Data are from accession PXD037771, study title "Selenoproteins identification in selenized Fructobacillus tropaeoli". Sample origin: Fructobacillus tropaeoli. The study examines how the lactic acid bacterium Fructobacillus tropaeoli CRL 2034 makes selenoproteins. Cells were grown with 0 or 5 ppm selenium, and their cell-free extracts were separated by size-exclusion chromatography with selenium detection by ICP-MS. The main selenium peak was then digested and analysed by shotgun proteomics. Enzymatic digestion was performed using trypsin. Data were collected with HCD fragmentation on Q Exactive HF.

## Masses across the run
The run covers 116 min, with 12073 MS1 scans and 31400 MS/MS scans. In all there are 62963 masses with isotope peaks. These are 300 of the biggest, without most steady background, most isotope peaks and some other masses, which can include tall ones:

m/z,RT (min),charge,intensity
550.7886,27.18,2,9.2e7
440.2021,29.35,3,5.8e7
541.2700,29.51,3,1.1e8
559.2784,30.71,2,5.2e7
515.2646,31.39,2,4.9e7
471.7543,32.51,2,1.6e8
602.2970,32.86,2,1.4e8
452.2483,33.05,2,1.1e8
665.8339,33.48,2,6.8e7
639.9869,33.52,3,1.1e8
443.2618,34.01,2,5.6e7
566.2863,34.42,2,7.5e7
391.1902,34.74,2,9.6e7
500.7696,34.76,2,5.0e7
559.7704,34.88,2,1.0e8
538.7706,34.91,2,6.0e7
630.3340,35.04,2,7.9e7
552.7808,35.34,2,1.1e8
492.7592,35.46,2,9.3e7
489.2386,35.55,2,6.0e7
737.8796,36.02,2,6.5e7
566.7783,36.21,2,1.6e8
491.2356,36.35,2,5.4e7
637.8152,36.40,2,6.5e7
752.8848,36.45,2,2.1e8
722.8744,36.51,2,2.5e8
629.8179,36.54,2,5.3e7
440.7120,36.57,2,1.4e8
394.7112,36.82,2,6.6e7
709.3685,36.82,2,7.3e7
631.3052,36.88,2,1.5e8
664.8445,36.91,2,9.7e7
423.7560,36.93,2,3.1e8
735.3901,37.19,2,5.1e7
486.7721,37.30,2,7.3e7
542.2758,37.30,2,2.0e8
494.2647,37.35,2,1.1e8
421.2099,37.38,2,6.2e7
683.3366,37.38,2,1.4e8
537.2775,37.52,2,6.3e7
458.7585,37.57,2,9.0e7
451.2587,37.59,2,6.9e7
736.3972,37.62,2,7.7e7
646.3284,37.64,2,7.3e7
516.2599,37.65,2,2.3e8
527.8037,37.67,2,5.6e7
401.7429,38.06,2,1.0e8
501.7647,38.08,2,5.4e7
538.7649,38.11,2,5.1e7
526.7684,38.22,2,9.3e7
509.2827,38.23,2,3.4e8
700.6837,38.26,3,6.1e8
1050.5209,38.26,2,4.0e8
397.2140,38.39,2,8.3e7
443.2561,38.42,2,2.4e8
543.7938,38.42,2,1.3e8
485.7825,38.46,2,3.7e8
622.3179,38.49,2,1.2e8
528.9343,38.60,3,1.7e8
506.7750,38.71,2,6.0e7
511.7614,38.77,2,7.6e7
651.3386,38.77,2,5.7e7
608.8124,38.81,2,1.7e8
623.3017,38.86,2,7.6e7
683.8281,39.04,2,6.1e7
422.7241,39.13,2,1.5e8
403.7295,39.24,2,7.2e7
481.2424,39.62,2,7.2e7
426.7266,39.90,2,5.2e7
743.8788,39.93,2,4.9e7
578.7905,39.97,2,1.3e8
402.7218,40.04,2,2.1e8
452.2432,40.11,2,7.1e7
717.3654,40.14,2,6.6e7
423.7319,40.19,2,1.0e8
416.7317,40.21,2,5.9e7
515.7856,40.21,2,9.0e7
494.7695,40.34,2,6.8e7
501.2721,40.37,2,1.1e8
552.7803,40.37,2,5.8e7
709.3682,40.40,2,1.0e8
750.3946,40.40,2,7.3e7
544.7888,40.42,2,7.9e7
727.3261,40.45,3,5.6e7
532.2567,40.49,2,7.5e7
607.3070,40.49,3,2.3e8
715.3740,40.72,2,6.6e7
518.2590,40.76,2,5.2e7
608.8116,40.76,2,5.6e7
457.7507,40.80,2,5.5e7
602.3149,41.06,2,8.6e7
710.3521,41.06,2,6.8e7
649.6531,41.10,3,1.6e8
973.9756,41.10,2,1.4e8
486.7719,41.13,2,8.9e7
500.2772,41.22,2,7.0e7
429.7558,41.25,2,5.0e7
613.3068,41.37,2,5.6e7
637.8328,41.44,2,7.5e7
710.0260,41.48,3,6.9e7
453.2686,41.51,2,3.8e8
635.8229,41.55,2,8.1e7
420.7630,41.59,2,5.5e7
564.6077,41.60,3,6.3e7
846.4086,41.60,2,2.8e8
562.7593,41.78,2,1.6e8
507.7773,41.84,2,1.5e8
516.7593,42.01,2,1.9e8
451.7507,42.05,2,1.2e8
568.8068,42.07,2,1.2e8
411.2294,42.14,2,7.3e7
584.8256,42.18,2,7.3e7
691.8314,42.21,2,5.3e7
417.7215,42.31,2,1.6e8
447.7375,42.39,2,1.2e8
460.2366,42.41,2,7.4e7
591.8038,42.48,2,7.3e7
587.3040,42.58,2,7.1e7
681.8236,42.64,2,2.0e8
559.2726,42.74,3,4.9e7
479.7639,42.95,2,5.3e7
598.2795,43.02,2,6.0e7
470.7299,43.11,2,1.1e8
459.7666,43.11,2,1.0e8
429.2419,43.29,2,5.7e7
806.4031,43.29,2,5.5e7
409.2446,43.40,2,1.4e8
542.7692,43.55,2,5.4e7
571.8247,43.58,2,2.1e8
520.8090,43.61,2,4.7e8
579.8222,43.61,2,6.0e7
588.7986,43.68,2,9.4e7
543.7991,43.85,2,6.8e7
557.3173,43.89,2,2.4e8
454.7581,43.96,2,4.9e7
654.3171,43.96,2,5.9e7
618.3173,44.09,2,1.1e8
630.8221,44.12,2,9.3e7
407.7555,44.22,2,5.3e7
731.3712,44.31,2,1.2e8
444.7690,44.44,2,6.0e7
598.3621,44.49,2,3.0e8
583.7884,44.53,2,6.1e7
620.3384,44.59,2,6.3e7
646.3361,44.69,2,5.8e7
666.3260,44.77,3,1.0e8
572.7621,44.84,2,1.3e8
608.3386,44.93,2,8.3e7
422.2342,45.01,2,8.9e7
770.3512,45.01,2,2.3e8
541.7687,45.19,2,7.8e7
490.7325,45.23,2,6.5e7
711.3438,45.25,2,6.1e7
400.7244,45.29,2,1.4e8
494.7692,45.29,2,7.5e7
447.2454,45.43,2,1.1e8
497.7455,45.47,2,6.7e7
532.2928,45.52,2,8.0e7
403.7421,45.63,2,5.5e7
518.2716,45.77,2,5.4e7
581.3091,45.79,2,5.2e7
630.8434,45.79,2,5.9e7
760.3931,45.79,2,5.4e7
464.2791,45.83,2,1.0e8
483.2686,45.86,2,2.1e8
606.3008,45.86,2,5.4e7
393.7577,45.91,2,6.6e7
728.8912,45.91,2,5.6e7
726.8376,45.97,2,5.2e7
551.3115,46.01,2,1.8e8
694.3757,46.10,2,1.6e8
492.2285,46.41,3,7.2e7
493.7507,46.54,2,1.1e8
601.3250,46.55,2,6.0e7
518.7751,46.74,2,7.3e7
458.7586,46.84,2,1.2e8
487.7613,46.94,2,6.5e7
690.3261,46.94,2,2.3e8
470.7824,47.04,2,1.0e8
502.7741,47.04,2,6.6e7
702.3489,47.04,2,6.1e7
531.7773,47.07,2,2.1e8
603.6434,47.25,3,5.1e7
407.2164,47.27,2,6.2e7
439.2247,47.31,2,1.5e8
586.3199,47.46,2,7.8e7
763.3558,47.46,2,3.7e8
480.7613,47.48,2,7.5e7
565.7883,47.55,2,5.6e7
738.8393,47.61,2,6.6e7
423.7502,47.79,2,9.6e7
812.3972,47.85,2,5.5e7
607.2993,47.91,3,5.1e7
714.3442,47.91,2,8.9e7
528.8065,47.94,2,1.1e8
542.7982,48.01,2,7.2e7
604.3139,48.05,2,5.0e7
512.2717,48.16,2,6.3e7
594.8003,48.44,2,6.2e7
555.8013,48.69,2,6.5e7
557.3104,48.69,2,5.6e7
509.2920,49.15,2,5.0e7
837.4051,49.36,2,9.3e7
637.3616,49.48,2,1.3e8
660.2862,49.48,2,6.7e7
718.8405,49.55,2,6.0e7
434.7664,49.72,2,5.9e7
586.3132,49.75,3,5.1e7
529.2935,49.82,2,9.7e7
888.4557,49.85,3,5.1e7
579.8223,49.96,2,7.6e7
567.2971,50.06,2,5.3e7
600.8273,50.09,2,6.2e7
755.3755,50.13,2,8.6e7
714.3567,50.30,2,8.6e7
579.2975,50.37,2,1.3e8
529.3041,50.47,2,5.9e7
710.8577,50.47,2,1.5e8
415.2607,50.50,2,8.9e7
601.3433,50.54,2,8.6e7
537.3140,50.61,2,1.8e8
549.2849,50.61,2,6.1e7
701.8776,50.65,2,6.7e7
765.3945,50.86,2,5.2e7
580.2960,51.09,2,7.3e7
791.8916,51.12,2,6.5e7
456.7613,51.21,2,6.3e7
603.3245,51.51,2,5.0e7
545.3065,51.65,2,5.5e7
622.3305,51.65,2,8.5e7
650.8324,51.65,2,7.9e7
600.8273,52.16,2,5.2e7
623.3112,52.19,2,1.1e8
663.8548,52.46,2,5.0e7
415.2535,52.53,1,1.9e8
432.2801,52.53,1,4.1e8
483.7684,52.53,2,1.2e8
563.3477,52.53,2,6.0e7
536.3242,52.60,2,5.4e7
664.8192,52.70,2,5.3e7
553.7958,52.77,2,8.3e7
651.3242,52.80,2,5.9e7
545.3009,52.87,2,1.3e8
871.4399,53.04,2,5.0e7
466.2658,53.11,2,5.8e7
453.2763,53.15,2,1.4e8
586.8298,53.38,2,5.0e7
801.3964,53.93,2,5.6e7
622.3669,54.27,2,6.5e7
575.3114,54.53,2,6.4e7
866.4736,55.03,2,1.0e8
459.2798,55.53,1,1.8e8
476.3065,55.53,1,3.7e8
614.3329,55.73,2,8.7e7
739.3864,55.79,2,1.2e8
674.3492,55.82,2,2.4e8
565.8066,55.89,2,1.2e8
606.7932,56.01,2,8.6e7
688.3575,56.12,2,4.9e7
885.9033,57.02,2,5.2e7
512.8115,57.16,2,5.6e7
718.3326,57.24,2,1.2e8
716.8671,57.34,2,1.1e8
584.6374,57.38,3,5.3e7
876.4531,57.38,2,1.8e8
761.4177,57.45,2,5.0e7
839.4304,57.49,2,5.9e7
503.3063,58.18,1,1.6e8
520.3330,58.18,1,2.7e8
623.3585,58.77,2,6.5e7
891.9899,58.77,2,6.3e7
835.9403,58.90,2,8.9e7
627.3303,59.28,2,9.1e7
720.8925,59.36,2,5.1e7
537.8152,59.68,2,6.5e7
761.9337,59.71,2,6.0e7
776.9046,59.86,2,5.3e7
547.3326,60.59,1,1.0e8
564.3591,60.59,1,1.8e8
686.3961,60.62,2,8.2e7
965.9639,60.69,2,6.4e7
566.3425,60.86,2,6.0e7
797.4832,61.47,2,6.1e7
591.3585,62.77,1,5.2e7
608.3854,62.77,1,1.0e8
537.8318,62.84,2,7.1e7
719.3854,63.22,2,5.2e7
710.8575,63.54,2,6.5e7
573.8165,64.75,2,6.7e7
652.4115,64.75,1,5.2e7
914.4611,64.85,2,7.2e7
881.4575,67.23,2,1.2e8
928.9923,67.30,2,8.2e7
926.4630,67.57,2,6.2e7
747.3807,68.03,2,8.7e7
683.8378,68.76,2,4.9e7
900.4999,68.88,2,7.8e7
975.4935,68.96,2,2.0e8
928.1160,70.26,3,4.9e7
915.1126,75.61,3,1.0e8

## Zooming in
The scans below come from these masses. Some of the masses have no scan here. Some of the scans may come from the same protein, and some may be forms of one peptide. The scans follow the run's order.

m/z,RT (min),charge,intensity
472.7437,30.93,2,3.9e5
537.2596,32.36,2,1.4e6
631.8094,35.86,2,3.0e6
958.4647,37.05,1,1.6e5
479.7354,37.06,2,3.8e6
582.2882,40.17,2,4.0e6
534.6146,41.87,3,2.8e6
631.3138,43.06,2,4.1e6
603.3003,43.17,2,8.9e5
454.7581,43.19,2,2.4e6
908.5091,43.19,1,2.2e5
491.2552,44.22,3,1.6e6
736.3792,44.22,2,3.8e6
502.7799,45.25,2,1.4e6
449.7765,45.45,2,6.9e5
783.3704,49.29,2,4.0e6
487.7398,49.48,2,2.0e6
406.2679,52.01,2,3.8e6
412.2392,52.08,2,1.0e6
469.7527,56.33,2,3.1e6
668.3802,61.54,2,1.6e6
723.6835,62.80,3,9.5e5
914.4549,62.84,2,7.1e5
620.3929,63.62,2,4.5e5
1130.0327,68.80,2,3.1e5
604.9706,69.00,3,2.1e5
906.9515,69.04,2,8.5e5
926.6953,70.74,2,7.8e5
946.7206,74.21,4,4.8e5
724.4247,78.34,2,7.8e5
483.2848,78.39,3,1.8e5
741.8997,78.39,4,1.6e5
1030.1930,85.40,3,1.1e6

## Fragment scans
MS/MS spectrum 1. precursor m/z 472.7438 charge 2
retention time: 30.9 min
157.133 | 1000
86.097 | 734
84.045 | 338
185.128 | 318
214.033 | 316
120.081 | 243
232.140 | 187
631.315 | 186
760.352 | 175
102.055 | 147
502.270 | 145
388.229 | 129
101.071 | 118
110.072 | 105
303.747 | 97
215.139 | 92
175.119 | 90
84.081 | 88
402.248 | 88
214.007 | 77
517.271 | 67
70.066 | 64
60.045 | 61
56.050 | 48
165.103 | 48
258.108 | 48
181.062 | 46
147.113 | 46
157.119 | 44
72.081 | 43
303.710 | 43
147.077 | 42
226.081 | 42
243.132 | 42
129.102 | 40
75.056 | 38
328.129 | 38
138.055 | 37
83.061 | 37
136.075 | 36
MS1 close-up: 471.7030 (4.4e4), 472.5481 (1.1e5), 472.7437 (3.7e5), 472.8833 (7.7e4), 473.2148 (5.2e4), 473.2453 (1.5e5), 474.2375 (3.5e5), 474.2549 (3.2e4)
Assigned peaks:
  72.081 immonium V
  84.045 immonium E-H2O
  86.097 immonium L/I
  102.055 immonium E
  157.133 a2
  175.119 y1
  185.128 b2
  215.139 internal LE-CO
  232.140 y2
  243.132 internal LE
  388.229 y4
  502.270 y5
  631.315 y6
  760.352 y7
Ranked matches: {"ALEENGVGR": "99%"}
Protein: DNA topoisomerase 1 (topA, A0ABM9MSQ1)

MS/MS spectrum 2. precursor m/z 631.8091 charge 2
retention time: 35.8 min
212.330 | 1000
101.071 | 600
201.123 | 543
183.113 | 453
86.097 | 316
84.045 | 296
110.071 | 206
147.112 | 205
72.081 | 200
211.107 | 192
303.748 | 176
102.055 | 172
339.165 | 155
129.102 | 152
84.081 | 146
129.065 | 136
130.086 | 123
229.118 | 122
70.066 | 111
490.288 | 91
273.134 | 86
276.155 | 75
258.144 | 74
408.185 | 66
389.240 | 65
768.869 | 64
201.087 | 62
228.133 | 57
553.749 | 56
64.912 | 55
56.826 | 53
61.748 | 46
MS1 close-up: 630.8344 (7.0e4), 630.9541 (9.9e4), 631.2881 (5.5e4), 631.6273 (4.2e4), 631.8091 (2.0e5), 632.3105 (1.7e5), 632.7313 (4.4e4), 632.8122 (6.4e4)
Assigned peaks:
  72.081 immonium V
  84.045 immonium E-H2O
  84.081 immonium K-NH3
  86.097 immonium L/I
  101.071 immonium Q
  102.055 a1
  129.102 y1-H2O
  130.086 y1-NH3
  147.112 y1
  201.123 a2
  211.107 b2-H2O
  229.118 b2
  258.144 y2-H2O
  276.155 y2
  339.165 b3-H2O
  389.240 y3
  490.288 y4
Ranked matches: {"EVQSAEETLEK": "99%"}
Protein: DNA topoisomerase 1 (topA, A0ABM9MSQ1)

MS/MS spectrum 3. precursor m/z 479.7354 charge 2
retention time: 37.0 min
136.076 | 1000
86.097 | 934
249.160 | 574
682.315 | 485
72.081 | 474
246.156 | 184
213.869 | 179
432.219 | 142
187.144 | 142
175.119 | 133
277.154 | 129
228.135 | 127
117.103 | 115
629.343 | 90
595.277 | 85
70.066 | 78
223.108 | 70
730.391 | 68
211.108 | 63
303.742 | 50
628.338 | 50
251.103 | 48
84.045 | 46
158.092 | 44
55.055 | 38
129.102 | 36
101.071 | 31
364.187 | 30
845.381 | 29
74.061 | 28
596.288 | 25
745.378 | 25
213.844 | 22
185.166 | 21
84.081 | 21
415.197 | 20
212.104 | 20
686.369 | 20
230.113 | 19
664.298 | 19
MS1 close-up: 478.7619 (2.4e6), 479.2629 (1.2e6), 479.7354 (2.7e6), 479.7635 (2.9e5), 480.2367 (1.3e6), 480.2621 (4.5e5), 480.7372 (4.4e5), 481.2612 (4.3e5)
Assigned peaks:
  84.045 immonium E-H2O
  86.097 immonium L/I
  136.076 immonium Y
  158.092 y1-NH3
  175.119 y1
  223.108 internal YS-CO
  246.156 y2
  249.160 a2
  251.103 internal YS
  277.154 b2
  364.187 b3
  415.197 y4-NH3
  432.219 y4
  595.277 y5
  664.298 y6-H2O
  682.315 y6
  845.381 y7
Ranked matches: {"LYSYGEAR": "99%"}
Protein: Nicotinamide phosphoribosyltransferase (FTRO_0012270, A0A3F3GWP9)

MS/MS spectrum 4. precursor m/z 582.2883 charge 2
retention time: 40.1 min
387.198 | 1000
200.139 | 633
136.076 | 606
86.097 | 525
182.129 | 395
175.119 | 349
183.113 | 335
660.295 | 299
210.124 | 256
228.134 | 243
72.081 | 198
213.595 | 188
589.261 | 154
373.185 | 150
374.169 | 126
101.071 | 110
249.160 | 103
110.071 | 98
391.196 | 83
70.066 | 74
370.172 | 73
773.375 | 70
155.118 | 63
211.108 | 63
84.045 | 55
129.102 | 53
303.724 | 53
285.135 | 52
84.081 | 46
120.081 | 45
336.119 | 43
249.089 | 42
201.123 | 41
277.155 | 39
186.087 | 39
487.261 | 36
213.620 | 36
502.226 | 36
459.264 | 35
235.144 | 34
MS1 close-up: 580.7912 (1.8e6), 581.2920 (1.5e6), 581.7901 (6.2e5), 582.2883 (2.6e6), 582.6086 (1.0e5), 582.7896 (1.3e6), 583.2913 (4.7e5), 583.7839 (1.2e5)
Assigned peaks:
  70.066 immonium P
  72.081 immonium V
  84.045 immonium Q-NH3
  86.097 immonium L/I
  101.071 a1
  136.076 immonium Y
  175.119 y1
  200.139 a2
  210.124 b2-H2O
  211.108 b2-NH3
  228.134 b2
  249.160 internal YL-CO
  277.155 internal YL
  370.172 y3-NH3
  373.185 b3-H2O
  374.169 b3-NH3
  387.198 y3
  391.196 b3
  502.226 y4
  589.261 y5
  660.295 y6
  773.375 y7
Ranked matches: {"QVYLASDPDR": "99%"}
Protein: DNA topoisomerase 1 (topA, A0ABM9MSQ1)

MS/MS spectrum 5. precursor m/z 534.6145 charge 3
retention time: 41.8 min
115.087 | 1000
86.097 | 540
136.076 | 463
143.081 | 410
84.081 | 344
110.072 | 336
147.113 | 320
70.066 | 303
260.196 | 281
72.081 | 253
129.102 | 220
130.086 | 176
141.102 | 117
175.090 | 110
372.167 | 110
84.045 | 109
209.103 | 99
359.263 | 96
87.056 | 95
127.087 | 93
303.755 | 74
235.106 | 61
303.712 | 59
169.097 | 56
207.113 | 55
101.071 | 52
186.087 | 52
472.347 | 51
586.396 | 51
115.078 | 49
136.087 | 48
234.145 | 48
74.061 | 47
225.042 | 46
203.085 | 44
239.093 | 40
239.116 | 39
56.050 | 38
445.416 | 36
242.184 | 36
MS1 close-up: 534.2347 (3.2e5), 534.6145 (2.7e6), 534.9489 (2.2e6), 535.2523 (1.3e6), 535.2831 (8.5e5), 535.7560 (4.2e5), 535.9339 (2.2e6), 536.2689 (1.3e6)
Assigned peaks:
  72.081 immonium V
  74.061 y1++
  84.045 immonium Q-NH3
  84.081 immonium K-NH3
  86.097 immonium L/I
  87.056 immonium N
  101.071 immonium Q
  110.072 immonium H
  115.087 a2
  129.102 y1-H2O
  130.086 y1-NH3
  136.076 immonium Y
  143.081 b2
  147.113 y1
  186.087 internal GQ
  207.113 internal AY-CO
  209.103 internal AH
  235.106 internal AY
  242.184 y2-H2O
  260.196 y2
  359.263 y3
  372.167 internal YAH
  472.347 y4
  586.396 y5
Ranked matches: {"AAYAHTTDGQNLVIK": "90%"}
Protein: Nicotinamide phosphoribosyltransferase (FTRO_0012270, A0A3F3GWP9)

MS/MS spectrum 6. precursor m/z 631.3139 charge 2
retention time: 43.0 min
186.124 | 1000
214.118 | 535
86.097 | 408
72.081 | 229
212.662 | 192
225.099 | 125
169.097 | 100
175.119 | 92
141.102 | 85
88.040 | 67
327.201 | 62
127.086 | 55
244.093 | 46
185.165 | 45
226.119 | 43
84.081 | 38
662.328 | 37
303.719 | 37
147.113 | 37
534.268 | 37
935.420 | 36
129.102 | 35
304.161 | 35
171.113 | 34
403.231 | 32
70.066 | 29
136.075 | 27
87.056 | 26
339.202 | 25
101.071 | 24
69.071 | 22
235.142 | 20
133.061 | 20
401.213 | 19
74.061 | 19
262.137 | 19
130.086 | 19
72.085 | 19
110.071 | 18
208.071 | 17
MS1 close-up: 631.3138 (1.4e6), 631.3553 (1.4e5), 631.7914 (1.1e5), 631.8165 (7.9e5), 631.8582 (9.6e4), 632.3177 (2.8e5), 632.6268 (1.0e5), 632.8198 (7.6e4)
Assigned peaks:
  72.081 immonium V
  86.097 immonium L/I
  87.056 a1
  101.071 immonium Q
  171.113 internal IG
  175.119 y1
  186.124 a2
  214.118 b2
  304.161 y2
  327.201 b3
  403.231 y3
  534.268 y4
  662.328 y5
  935.420 y8
Ranked matches: {"NVIGSEQMVER": "99%"}
Protein: Nicotinamide phosphoribosyltransferase (FTRO_0012270, A0A3F3GWP9)

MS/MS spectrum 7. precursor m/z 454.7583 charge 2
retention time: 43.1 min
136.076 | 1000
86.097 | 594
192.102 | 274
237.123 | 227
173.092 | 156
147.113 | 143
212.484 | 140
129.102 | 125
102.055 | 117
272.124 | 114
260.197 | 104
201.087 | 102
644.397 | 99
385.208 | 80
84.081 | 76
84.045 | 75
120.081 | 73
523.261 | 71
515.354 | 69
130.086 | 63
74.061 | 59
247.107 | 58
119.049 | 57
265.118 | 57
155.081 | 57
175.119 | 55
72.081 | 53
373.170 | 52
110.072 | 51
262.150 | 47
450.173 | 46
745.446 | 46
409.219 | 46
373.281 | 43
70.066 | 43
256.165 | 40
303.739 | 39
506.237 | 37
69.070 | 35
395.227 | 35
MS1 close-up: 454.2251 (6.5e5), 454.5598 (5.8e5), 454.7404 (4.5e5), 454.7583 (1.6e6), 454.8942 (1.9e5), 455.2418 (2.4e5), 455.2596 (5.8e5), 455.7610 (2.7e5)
Assigned peaks:
  74.061 immonium T
  84.045 immonium E-H2O
  84.081 immonium K-NH3
  86.097 immonium L/I
  102.055 immonium E
  129.102 y1-H2O
  130.086 y1-NH3
  136.076 immonium Y
  147.113 y1
  173.092 internal EA-CO
  201.087 internal EA
  237.123 a2
  247.107 b2-H2O
  256.165 internal AAL
  260.197 y2
  265.118 b2
  272.124 internal EAA
  373.170 internal TEAA
  373.281 y3
  385.208 internal EAAL
  515.354 y5
  644.397 y6
  745.446 y7
Ranked matches: {"YTEAALIK": "99%"}
Protein: DNA topoisomerase 1 (topA, A0ABM9MSQ1)

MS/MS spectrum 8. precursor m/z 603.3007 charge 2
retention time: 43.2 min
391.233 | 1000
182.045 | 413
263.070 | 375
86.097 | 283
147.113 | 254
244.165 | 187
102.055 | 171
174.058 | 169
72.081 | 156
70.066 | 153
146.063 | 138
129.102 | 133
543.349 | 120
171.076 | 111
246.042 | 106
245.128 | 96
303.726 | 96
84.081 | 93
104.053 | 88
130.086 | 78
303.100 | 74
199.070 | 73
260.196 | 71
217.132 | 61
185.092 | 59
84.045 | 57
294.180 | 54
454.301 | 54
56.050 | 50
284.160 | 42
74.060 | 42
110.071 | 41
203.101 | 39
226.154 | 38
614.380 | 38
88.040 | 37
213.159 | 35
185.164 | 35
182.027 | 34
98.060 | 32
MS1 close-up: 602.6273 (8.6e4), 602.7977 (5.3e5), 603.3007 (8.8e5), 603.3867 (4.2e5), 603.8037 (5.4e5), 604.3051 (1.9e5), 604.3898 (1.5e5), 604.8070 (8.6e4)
Assigned peaks:
  70.066 immonium P
  74.060 immonium T
  84.045 immonium E-H2O
  84.081 immonium K-NH3
  86.097 immonium L/I
  102.055 immonium E
  104.053 immonium M
  110.071 immonium H
  129.102 y1-H2O
  130.086 y1-NH3
  146.063 a1
  147.113 y1
  174.058 b1
  226.154 y2-H2O
  244.165 y2
  303.100 b2
  454.301 y4
Ranked matches: {"(ac)-METPNHPLPK": "50%", "DM(ox)VDNAPSVIK picked at isotope +1": "30%", "another sequence or form": "20%"}
The evidence is split between these peptides.
Protein: Xanthine/uracil permease (UraA) (R53137_KAKDMLNK_01125, A0ABN9YUV3), if the peptide is right

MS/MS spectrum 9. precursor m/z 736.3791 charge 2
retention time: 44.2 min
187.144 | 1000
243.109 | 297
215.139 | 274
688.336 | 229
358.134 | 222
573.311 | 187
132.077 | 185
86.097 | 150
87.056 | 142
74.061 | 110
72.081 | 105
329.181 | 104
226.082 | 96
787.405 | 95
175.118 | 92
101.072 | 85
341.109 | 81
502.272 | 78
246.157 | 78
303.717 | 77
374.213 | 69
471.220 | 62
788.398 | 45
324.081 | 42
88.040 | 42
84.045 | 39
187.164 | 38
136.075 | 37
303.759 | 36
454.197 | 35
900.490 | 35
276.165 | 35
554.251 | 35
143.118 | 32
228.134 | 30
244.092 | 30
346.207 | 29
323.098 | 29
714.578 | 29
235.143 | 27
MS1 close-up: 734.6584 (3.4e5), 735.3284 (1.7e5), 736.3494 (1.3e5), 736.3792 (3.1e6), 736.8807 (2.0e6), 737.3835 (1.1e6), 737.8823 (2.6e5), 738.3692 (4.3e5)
Assigned peaks:
  72.081 immonium V
  74.061 a1
  84.045 immonium Q-NH3
  86.097 immonium L/I
  87.056 immonium N
  88.040 immonium D
  101.072 immonium Q
  175.118 y1
  187.144 a2
  215.139 b2
  228.134 internal IN
  243.109 internal NQ
  244.092 internal QD
  246.157 y2
  329.181 b3
  358.134 internal NQD
  374.213 y3
  471.220 internal INQD
  502.272 y4
  554.251 b5-H2O
  573.311 y5
  688.336 y6
  787.405 y7
  900.490 y8
Ranked matches: {"TINQDLVDAQQAR": "99%"}
Protein: DNA topoisomerase 1 (topA, A0ABM9MSQ1)

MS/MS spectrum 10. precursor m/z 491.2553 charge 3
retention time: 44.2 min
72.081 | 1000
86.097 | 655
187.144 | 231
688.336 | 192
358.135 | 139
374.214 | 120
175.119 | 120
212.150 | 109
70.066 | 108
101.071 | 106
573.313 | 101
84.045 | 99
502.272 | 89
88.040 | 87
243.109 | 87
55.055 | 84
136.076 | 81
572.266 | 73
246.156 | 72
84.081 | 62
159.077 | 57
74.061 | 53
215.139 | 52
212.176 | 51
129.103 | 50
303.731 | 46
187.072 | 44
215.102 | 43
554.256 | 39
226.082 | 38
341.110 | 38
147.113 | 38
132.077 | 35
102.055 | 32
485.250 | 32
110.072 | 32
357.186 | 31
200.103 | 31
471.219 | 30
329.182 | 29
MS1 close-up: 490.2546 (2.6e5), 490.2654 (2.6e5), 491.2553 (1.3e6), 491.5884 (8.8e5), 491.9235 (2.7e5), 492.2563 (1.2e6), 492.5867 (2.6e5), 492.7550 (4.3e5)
Same neutral mass as scan 9, at another charge and at about the same time. Shared peaks include scan 9's b2, b3, y1, y2, y3, y4, y5 and y6.
Assigned peaks:
  72.081 immonium V
  74.061 a1
  84.045 immonium Q-NH3
  86.097 immonium L/I
  88.040 immonium D
  101.071 immonium Q
  159.077 internal DA-CO
  175.119 y1
  187.072 internal DA
  187.144 a2
  200.103 internal AQ
  215.102 internal VD
  215.139 b2
  243.109 internal NQ
  246.156 y2
  329.182 b3
  357.186 y3-NH3
  358.135 internal NQD
  374.214 y3
  471.219 internal INQD
  485.250 precursor-H2O+++
  502.272 y4
  554.256 b5-H2O
  572.266 b5
  573.313 y5
  688.336 y6
Ranked matches: {"TINQDLVDAQQAR": "99%"}
Protein: DNA topoisomerase 1 (topA, A0ABM9MSQ1)

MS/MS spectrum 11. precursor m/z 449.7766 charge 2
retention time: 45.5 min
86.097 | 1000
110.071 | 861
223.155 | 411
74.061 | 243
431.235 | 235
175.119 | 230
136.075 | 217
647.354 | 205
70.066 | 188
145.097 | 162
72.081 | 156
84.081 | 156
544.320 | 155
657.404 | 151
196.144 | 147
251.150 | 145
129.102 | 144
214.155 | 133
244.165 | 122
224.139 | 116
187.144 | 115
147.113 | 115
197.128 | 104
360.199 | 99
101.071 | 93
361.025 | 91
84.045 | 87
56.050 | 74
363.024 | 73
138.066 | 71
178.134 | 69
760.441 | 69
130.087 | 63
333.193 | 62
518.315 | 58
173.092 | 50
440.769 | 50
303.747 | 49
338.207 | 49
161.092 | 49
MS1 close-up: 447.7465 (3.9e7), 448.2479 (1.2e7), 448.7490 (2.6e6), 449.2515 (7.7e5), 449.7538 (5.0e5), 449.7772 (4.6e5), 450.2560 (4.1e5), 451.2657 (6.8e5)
Assigned peaks:
  84.045 immonium Q-NH3
  86.097 immonium L/I
  101.071 a1
  175.119 y1
  214.155 a2
  224.139 b2-H2O
  338.207 b3-NH3
  360.199 y3
  431.235 y4
  440.769 precursor-H2O++
  544.320 y5
  657.404 y6
Ranked matches: {"QLLLAGQR": "99%"}
Protein: Tetratricopeptide (TPR) repeat (TPR) (R53137_KAKDMLNK_00649, A0ABM9MSR5)

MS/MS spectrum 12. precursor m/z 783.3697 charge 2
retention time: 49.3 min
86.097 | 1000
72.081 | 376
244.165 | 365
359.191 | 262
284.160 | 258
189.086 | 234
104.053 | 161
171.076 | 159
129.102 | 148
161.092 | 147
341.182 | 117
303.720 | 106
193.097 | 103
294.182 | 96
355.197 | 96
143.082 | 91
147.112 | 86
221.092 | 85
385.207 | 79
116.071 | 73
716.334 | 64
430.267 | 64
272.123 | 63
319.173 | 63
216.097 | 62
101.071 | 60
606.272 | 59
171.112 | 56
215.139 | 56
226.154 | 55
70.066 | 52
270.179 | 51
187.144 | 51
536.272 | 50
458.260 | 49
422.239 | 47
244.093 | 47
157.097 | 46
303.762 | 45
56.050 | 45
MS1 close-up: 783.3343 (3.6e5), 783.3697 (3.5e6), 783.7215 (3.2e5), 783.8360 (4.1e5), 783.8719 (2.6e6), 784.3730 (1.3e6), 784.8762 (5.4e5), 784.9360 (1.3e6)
Assigned peaks:
  70.066 immonium P
  72.081 immonium V
  86.097 immonium L/I
  101.071 immonium Q
  129.102 y1-H2O
  147.112 y1
  157.097 internal GV
  161.092 a2
  171.076 b2-H2O
  171.112 internal LG
  187.144 internal TL-CO
  189.086 b2
  215.139 internal TL
  216.097 internal DQ-CO
  226.154 y2-H2O
  244.093 internal DQ
  244.165 y2
  270.179 internal LGV
  272.123 internal GVD
  284.160 b3-H2O
  341.182 b4-H2O
  355.197 y3-H2O
  359.191 b4
  385.207 internal LGVD
  430.267 a5
  458.260 b5
  536.272 y4
Ranked matches: {"STLGVDVDQDYEPK": "90%"}
Protein: DNA topoisomerase 1 (topA, A0ABM9MSQ1)

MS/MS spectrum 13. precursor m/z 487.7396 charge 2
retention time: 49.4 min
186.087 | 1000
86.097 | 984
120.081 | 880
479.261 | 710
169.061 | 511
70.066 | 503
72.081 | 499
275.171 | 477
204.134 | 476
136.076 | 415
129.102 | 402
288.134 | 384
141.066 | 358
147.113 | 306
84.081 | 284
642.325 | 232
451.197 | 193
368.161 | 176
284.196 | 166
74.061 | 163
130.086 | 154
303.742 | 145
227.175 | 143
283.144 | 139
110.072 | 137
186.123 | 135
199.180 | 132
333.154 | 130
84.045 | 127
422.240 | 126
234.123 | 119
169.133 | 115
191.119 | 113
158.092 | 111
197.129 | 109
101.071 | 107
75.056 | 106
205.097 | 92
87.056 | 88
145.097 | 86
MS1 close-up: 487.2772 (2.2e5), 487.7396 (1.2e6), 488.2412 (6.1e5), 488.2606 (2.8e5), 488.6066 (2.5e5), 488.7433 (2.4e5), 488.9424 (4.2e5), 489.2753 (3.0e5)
Assigned peaks:
  84.081 immonium K-NH3
  87.056 immonium N
  120.081 immonium F
  129.102 y1-H2O
  130.086 y1-NH3
  136.076 immonium Y
  147.113 y1
  158.092 a2
  169.061 b2-NH3
  186.087 b2
  186.123 y2-H2O
  204.134 y2
  205.097 internal GF
  275.171 y3
  333.154 b3
  368.161 internal FYG
  422.240 y4
  479.261 y5
  642.325 y6
Ranked matches: {"ANFYGFAGK": "99%"}
Protein: DNA topoisomerase 1 (topA, A0ABM9MSQ1)

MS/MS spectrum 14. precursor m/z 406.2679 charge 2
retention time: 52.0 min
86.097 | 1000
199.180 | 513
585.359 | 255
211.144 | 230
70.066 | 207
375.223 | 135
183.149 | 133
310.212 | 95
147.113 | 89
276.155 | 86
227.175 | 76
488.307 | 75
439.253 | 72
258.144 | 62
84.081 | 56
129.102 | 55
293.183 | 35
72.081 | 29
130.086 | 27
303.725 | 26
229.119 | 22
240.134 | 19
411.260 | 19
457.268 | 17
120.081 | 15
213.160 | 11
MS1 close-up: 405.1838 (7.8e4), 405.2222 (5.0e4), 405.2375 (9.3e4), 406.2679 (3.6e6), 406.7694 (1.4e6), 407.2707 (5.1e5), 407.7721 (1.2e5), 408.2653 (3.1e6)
Assigned peaks:
  70.066 immonium P
  72.081 immonium V
  84.081 immonium K-NH3
  86.097 immonium L/I
  129.102 y1-H2O
  130.086 y1-NH3
  147.113 y1
  183.149 internal LP-CO
  199.180 a2
  211.144 internal LP
  213.160 internal LV
  227.175 b2
  229.119 internal VE
  258.144 y2-H2O
  276.155 y2
  293.183 y5++
  310.212 internal PLV
  375.223 y3
  439.253 internal PLVE
  488.307 y4
  585.359 y5
Ranked matches: {"LLPLVEK": "99%"}
Protein: Nicotinamide phosphoribosyltransferase (FTRO_0012270, A0A3F3GWP9)

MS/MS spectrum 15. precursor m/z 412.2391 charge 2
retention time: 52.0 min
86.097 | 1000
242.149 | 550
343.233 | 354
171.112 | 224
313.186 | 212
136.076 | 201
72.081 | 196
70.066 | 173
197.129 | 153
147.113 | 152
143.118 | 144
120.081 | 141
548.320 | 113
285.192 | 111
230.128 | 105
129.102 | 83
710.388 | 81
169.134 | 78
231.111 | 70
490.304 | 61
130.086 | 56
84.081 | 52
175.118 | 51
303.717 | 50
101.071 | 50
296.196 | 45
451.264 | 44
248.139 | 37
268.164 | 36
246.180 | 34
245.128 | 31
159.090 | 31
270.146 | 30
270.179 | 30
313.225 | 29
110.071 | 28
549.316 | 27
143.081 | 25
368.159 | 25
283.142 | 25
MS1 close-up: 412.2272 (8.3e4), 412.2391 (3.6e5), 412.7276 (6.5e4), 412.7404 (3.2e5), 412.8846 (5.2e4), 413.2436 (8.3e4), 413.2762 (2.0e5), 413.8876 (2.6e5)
Assigned peaks:
  70.066 immonium P
  72.081 immonium V
  84.081 immonium K-NH3
  86.097 immonium L/I
  120.081 immonium F
  129.102 y1-H2O
  130.086 y1-NH3
  136.076 immonium Y
  143.118 a2
  147.113 y1
  169.134 internal PV-CO
  171.112 b2
  197.129 internal PV
  245.128 internal FP
  246.180 y2
  343.233 y3
  368.159 internal GYF
  490.304 y4
  710.388 y6
Ranked matches: {"LGYFPVK": "99%"}
Protein: Nicotinamide phosphoribosyltransferase (FTRO_0012270, A0A3F3GWP9)

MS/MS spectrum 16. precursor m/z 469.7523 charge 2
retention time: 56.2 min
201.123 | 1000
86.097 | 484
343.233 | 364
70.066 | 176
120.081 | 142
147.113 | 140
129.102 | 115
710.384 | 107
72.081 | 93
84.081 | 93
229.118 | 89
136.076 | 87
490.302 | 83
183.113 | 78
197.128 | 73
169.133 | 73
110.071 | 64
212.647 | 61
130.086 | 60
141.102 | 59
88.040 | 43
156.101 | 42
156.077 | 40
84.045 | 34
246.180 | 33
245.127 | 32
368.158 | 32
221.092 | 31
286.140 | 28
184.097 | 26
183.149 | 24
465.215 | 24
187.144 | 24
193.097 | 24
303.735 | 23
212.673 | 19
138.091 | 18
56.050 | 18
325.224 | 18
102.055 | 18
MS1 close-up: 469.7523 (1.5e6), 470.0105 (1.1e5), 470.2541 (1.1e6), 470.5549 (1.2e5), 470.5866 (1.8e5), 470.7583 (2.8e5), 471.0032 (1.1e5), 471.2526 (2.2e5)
Compared with scan 15, this peptide measures about 115.03 Da heavier. Recurring here: scan 15's y1, y2, y3, y4 and y6. Moved by the same mass: that scan's b2 to 286.140 (b3 here).
Assigned peaks:
  70.066 immonium P
  72.081 immonium V
  84.081 immonium K-NH3
  86.097 immonium L/I
  88.040 a1
  120.081 immonium F
  129.102 y1-H2O
  130.086 y1-NH3
  136.076 immonium Y
  147.113 y1
  169.133 internal PV-CO
  193.097 internal GY-CO
  197.128 internal PV
  201.123 a2
  221.092 internal GY
  229.118 b2
  245.127 internal FP
  246.180 y2
  286.140 b3
  325.224 y3-H2O
  343.233 y3
  368.158 internal GYF
  465.215 internal GYFP
  490.302 y4
  710.384 y6
Ranked matches: {"DLGYFPVK": "99%"}
Protein: Nicotinamide phosphoribosyltransferase (FTRO_0012270, A0A3F3GWP9)

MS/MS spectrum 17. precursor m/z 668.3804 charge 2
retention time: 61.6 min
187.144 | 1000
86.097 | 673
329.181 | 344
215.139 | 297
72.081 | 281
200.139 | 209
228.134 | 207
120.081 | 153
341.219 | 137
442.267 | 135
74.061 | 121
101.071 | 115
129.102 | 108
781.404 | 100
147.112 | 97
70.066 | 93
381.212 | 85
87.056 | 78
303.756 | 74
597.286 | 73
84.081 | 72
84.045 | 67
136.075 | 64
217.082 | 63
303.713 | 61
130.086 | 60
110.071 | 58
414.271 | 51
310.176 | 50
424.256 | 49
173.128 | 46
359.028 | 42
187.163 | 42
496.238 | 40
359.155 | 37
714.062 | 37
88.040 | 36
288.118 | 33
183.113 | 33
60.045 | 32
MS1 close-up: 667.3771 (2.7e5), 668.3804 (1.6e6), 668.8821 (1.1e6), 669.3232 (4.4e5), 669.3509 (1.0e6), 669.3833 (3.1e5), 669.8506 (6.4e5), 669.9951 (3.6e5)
Assigned peaks:
  74.061 a1
  84.081 immonium K-NH3
  86.097 immonium L/I
  87.056 immonium N
  88.040 immonium D
  129.102 y1-H2O
  130.086 y1-NH3
  136.075 immonium Y
  147.112 y1
  187.144 a2
  200.139 internal IN-CO
  215.139 b2
  217.082 internal TD
  228.134 internal IN
  288.118 internal ATD
  310.176 y2
  329.181 b3
  341.219 internal INL
  359.155 internal ATDA
  381.212 y3
  414.271 a4
  424.256 b4-H2O
  442.267 b4
  496.238 y4
  597.286 y5
  781.404 y7
Ranked matches: {"TINLILATDAYK": "99%"}
Protein: Nicotinamide phosphoribosyltransferase (FTRO_0012270, A0A3F3GWP9)

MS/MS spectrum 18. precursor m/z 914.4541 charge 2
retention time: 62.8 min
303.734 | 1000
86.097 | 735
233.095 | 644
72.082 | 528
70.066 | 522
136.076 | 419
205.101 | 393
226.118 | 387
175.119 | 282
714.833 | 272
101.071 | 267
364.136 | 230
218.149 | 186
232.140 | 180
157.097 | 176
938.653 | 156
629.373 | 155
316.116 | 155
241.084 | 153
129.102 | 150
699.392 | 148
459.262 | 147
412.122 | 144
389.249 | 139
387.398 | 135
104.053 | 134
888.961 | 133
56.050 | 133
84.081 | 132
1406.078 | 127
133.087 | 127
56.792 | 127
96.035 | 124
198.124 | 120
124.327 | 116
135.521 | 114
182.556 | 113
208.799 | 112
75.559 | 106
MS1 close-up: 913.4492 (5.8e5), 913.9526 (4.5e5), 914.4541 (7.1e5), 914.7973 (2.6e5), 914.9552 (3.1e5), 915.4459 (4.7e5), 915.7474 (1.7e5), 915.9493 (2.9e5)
Assigned peaks:
  86.097 immonium L/I
  101.071 immonium Q
  104.053 immonium M
  136.076 immonium Y
  175.119 y1
  205.101 a2
  232.140 y2
  233.095 b2
  364.136 b3
  629.373 y6
Ranked matches: {"TMMTAQQLYEGINLGR picked at isotope +2": "80%", "another sequence or form": "20%"}
Protein: DNA topoisomerase 1 (topA, A0ABM9MSQ1), if the peptide is right

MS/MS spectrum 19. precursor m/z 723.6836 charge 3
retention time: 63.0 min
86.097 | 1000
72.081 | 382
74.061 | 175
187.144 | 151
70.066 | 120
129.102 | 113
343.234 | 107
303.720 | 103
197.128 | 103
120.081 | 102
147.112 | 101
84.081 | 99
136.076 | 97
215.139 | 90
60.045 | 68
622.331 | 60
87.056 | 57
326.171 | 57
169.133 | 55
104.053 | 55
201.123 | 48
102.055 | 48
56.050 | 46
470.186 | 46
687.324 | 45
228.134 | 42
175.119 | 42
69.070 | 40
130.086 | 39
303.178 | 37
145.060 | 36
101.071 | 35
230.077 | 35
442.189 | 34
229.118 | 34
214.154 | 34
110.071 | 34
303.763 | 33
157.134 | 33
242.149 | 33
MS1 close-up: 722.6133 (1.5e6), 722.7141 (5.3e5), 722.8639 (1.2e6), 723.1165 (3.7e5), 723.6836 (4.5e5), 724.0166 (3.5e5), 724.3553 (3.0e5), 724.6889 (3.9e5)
Assigned peaks:
  60.045 immonium S
  72.081 immonium V
  86.097 immonium L/I
  87.056 immonium N
  102.055 immonium E
  110.071 immonium H
  120.081 immonium F
  136.076 immonium Y
  145.060 b2
  175.119 y1
  228.134 internal NL
  230.077 internal DN
  303.178 y3
  470.186 b5-NH3
  622.331 y6
Ranked matches: {"GSDNLLASNYFEHVYGVAGR": "60%", "another sequence or form": "40%"}
Protein: Nicotinamide phosphoribosyltransferase (FTRO_0012270, A0A3F3GWP9), if the peptide is right

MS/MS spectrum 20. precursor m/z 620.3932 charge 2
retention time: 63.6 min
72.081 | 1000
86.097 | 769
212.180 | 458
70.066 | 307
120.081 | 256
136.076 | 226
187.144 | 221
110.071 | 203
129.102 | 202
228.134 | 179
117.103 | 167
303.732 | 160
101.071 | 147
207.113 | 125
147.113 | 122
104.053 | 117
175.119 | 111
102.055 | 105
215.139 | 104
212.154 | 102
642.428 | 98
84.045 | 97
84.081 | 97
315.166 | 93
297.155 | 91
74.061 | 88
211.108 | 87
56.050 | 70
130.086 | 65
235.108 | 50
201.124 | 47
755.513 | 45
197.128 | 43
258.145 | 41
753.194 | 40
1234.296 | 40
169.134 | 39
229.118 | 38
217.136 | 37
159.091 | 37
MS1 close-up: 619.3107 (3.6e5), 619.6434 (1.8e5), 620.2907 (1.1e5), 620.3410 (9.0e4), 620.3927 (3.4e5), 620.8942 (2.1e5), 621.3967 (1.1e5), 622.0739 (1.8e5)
Assigned peaks:
  72.081 immonium V
  84.045 immonium Q-NH3
  86.097 immonium L/I
  101.071 immonium Q
  175.119 y1
  211.108 b2-NH3
  228.134 b2
  258.145 internal SVA
  297.155 b3-H2O
  315.166 b3
  642.428 y6
  755.513 y7
Ranked matches: {"VQSVALGLIIAR": "90%"}
Protein: DNA topoisomerase 1 (topA, A0ABM9MSQ1)

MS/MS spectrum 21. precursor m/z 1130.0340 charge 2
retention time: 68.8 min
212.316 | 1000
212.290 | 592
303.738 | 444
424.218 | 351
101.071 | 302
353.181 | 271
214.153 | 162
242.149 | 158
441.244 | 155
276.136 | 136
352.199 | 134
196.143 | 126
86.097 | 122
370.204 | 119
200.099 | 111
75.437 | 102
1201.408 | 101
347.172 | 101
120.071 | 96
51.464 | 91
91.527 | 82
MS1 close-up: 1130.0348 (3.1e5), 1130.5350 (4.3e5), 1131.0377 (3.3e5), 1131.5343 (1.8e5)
Assigned peaks:
  86.097 immonium L/I
  101.071 a1
  214.153 a2
  242.149 b2
  347.172 internal QAF
  352.199 b3-H2O
  353.181 b3-NH3
  370.204 b3
  424.218 b4-NH3
  441.244 b4
Ranked matches: {"QIQAFQPEEYWTLDSEFK": "60%", "another sequence or form": "40%"}
Protein: DNA topoisomerase 1 (topA, A0ABM9MSQ1), if the peptide is right

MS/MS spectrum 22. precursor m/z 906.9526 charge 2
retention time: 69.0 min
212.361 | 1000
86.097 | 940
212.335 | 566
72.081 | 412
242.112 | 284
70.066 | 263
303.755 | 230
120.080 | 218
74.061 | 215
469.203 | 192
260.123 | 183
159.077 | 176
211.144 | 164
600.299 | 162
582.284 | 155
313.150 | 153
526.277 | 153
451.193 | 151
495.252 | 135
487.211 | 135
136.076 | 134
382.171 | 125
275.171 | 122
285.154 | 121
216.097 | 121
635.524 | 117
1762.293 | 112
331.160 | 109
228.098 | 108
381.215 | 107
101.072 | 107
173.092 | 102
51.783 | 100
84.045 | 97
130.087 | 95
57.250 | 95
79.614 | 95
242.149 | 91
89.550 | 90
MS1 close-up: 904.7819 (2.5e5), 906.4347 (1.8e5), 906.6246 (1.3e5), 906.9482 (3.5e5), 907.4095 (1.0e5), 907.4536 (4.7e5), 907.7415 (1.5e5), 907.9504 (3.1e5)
Assigned peaks:
  70.066 immonium P
  72.081 immonium V
  74.061 a1
  86.097 immonium L/I
  120.080 immonium F
  159.077 b2
  173.092 internal TA
  211.144 internal LP
  242.112 b3-H2O
  260.123 b3
  313.150 b4-H2O
  331.160 b4
  487.211 b6-H2O
  526.277 y4
  600.299 b7-H2O
Ranked matches: {"TGTASSLPLMVNDFGFR": "90%"}
Protein: Nicotinamide phosphoribosyltransferase (FTRO_0012270, A0A3F3GWP9)

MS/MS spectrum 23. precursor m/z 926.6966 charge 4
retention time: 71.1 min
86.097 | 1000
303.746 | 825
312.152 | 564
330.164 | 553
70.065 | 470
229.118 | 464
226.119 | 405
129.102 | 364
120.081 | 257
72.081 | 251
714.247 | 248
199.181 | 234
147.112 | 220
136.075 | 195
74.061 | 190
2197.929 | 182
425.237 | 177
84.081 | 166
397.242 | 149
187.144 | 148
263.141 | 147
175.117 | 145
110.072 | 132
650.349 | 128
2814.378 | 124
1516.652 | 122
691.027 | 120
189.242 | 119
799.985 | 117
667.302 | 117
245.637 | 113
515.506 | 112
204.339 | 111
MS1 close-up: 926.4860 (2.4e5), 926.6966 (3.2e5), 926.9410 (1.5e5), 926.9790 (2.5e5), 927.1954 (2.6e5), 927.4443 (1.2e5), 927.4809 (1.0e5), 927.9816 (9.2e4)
Assigned peaks: none made
Ranked matches: unknown

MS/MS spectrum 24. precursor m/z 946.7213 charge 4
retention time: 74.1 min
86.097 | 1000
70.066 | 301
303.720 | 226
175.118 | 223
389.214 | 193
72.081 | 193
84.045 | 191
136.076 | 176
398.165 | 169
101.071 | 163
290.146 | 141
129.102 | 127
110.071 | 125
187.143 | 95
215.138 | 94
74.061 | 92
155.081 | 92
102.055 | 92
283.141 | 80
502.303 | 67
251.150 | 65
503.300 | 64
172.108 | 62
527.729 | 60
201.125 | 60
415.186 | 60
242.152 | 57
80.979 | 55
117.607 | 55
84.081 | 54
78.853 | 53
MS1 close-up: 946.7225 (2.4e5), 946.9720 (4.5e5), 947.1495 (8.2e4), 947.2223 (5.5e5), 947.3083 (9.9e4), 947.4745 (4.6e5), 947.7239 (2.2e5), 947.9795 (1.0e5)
Assigned peaks:
  70.066 immonium P
  72.081 immonium V
  74.061 immonium T
  84.045 immonium E-H2O
  86.097 immonium L/I
  101.071 immonium Q
  102.055 immonium E
  110.071 immonium H
  136.076 immonium Y
  155.081 internal PG
  175.118 y1
  187.143 internal LT-CO
  201.125 internal TV
  215.138 internal LT
  251.150 b2
  283.141 internal PGQ
  290.146 y2
  389.214 y3
  398.165 internal PGQD
  502.303 y4
Ranked matches: {"IHTVSVDEPGQDLLQTVYEDGQLTIEDGQTIVDR": "60%", "another sequence or form": "40%"}
Protein: Nicotinamide phosphoribosyltransferase (FTRO_0012270, A0A3F3GWP9), if the peptide is right

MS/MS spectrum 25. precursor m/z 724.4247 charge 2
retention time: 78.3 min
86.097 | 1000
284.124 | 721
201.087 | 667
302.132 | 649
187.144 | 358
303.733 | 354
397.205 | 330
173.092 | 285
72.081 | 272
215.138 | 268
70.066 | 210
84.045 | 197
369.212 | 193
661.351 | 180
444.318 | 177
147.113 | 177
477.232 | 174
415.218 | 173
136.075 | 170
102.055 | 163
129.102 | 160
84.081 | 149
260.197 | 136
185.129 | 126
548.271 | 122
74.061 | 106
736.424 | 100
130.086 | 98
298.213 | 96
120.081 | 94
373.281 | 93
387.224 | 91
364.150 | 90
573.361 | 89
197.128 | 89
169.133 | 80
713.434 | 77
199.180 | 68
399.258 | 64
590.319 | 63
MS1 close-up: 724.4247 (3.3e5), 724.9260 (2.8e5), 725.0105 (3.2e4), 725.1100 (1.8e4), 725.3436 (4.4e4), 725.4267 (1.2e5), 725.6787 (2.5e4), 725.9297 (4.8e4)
Assigned peaks:
  74.061 immonium T
  84.045 immonium E-H2O
  84.081 immonium K-NH3
  86.097 immonium L/I
  102.055 immonium E
  129.102 y1-H2O
  130.086 y1-NH3
  136.075 immonium Y
  147.113 y1
  173.092 a2
  185.129 internal IA
  187.144 internal TI-CO
  197.128 internal TI-H2O
  201.087 b2
  215.138 internal TI
  260.197 y2
  284.124 b3-H2O
  298.213 internal IIA
  302.132 b3
  364.150 internal YEA
  373.281 y3
  387.224 a4
  397.205 b4-H2O
  399.258 internal TIIA
  415.218 b4
  444.318 y4
  477.232 internal ALYE
  573.361 y5
  736.424 y6
Ranked matches: {"AETIIALYEALIK": "99%"}
Protein: Nicotinamide phosphoribosyltransferase (FTRO_0012270, A0A3F3GWP9)

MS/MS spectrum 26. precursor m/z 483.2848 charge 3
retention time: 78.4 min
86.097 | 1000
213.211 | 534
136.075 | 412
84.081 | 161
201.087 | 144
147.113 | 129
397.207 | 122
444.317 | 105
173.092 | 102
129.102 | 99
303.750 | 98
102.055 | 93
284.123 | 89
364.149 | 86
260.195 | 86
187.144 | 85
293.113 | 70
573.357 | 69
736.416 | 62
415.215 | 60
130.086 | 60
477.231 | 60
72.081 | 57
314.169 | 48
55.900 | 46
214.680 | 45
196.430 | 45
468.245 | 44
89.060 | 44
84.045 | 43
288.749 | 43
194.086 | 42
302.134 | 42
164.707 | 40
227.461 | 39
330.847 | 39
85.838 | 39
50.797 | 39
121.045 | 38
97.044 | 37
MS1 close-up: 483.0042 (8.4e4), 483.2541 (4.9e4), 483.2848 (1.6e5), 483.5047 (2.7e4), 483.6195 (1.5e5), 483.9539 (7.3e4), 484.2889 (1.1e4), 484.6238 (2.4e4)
Same neutral mass as scan 25, at another charge and at about the same time. The peaks in common include that scan's b2, b3, b4, y1, y2, y4, y5 and y6.
Assigned peaks:
  84.045 immonium E-H2O
  84.081 immonium K-NH3
  86.097 immonium L/I
  102.055 immonium E
  129.102 y1-H2O
  130.086 y1-NH3
  136.075 immonium Y
  147.113 y1
  173.092 a2
  187.144 y3++
  201.087 b2
  260.195 y2
  284.123 b3-H2O
  293.113 internal YE
  302.134 b3
  314.169 internal EAL
  364.149 internal YEA
  397.207 b4-H2O
  415.215 b4
  444.317 y4
  477.231 internal ALYE
  573.357 y5
  736.416 y6
Ranked matches: {"AETIIALYEALIK": "99%"}
Protein: Nicotinamide phosphoribosyltransferase (FTRO_0012270, A0A3F3GWP9)

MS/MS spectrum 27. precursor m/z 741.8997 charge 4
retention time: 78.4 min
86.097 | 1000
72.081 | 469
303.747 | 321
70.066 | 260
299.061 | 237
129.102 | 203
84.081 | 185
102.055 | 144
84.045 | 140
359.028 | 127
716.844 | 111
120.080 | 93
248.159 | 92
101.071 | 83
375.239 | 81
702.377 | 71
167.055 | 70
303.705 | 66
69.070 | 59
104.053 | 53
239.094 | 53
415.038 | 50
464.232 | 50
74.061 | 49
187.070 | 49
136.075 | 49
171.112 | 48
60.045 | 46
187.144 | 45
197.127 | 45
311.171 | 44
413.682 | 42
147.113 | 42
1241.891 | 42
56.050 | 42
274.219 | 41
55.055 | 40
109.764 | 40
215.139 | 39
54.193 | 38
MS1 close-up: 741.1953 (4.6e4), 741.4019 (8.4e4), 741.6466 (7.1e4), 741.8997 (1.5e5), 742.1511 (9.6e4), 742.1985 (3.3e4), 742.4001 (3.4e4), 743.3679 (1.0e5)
Assigned peaks:
  70.066 immonium P
  72.081 immonium V
  74.061 y1++
  84.045 immonium E-H2O
  84.081 immonium K-NH3
  86.097 immonium L/I
  101.071 immonium Q
  102.055 immonium E
  120.080 immonium F
  129.102 y1-H2O
  147.113 y1
  171.112 internal LG
  187.070 internal GE
  187.144 internal TI-CO
  197.127 internal VP
  215.139 internal TI
  248.159 y2
  375.239 b3
  464.232 y4
  702.377 b6
Ranked matches: {"KFVPTELGEIVQTIVEDKFPDITDTK picked at isotope +2": "60%", "another sequence or form": "40%"}
Protein: DNA topoisomerase 1 (topA, A0ABM9MSQ1), if the peptide is right

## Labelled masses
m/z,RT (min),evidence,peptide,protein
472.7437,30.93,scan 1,ALEENGVGR,topA
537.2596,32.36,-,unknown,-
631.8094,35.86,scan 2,EVQSAEETLEK,topA
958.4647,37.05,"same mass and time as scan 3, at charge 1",LYSYGEAR,Nicotinamide phosphoribosyltransferase (A0A3F3GWP9)
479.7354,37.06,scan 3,LYSYGEAR,Nicotinamide phosphoribosyltransferase (A0A3F3GWP9)
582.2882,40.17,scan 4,QVYLASDPDR,topA
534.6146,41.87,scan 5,AAYAHTTDGQNLVIK,Nicotinamide phosphoribosyltransferase (A0A3F3GWP9)
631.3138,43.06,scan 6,NVIGSEQMVER,Nicotinamide phosphoribosyltransferase (A0A3F3GWP9)
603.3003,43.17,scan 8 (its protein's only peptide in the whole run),(ac)-METPNHPLPK (only a guess),"Xanthine/uracil permease (UraA) (A0ABN9YUV3), if the peptide is right (rests on one peptide)"
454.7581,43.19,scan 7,YTEAALIK,topA
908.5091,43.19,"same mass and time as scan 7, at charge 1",YTEAALIK,topA
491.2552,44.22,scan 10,TINQDLVDAQQAR,topA
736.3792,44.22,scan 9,TINQDLVDAQQAR,topA
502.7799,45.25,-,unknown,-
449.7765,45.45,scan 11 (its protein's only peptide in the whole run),QLLLAGQR,Tetratricopeptide (TPR) repeat (TPR) (A0ABM9MSR5) (rests on one peptide)
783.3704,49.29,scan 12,STLGVDVDQDYEPK,topA
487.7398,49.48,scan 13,ANFYGFAGK,topA
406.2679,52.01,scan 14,LLPLVEK,Nicotinamide phosphoribosyltransferase (A0A3F3GWP9)
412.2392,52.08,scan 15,LGYFPVK,Nicotinamide phosphoribosyltransferase (A0A3F3GWP9)
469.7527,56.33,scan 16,DLGYFPVK,Nicotinamide phosphoribosyltransferase (A0A3F3GWP9)
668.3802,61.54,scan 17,TINLILATDAYK,Nicotinamide phosphoribosyltransferase (A0A3F3GWP9)
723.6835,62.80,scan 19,GSDNLLASNYFEHVYGVAGR (uncertain),"Nicotinamide phosphoribosyltransferase (A0A3F3GWP9), if the peptide is right"
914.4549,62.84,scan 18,TMMTAQQLYEGINLGR picked at isotope +2 (uncertain),"topA, if the peptide is right"
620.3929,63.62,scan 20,VQSVALGLIIAR,topA
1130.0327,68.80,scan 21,QIQAFQPEEYWTLDSEFK (uncertain),"topA, if the peptide is right"
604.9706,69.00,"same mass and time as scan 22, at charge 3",TGTASSLPLMVNDFGFR,Nicotinamide phosphoribosyltransferase (A0A3F3GWP9)
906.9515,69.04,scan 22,TGTASSLPLMVNDFGFR,Nicotinamide phosphoribosyltransferase (A0A3F3GWP9)
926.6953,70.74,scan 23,unknown,-
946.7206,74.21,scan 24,IHTVSVDEPGQDLLQTVYEDGQLTIEDGQTIVDR (uncertain),"Nicotinamide phosphoribosyltransferase (A0A3F3GWP9), if the peptide is right"
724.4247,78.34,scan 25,AETIIALYEALIK,Nicotinamide phosphoribosyltransferase (A0A3F3GWP9)
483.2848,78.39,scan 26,AETIIALYEALIK,Nicotinamide phosphoribosyltransferase (A0A3F3GWP9)
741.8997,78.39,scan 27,KFVPTELGEIVQTIVEDKFPDITDTK picked at isotope +2 (uncertain),"topA, if the peptide is right"
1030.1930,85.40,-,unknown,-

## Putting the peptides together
- Scans 1, 2, 4, 7, 9, 10, 12, 13 and 20: 8 peptides of DNA topoisomerase 1 (topA, A0ABM9MSQ1). These scans cover residues 64-77, 100-109, 151-163, 191-202, 230-238, 481-497 and 578-588 of its 718 residues. Scans 18, 21 and 27 may belong here too.
- Scans 3, 5, 6, 14, 15, 16, 17, 22, 25 and 26: 9 peptides of Nicotinamide phosphoribosyltransferase (FTRO_0012270, A0A3F3GWP9). These scans cover residues 2-13, 27-34, 91-98, 155-178, 271-281, 339-351 and 383-397 of its 463 residues. Scans 19 and 24 may belong here too.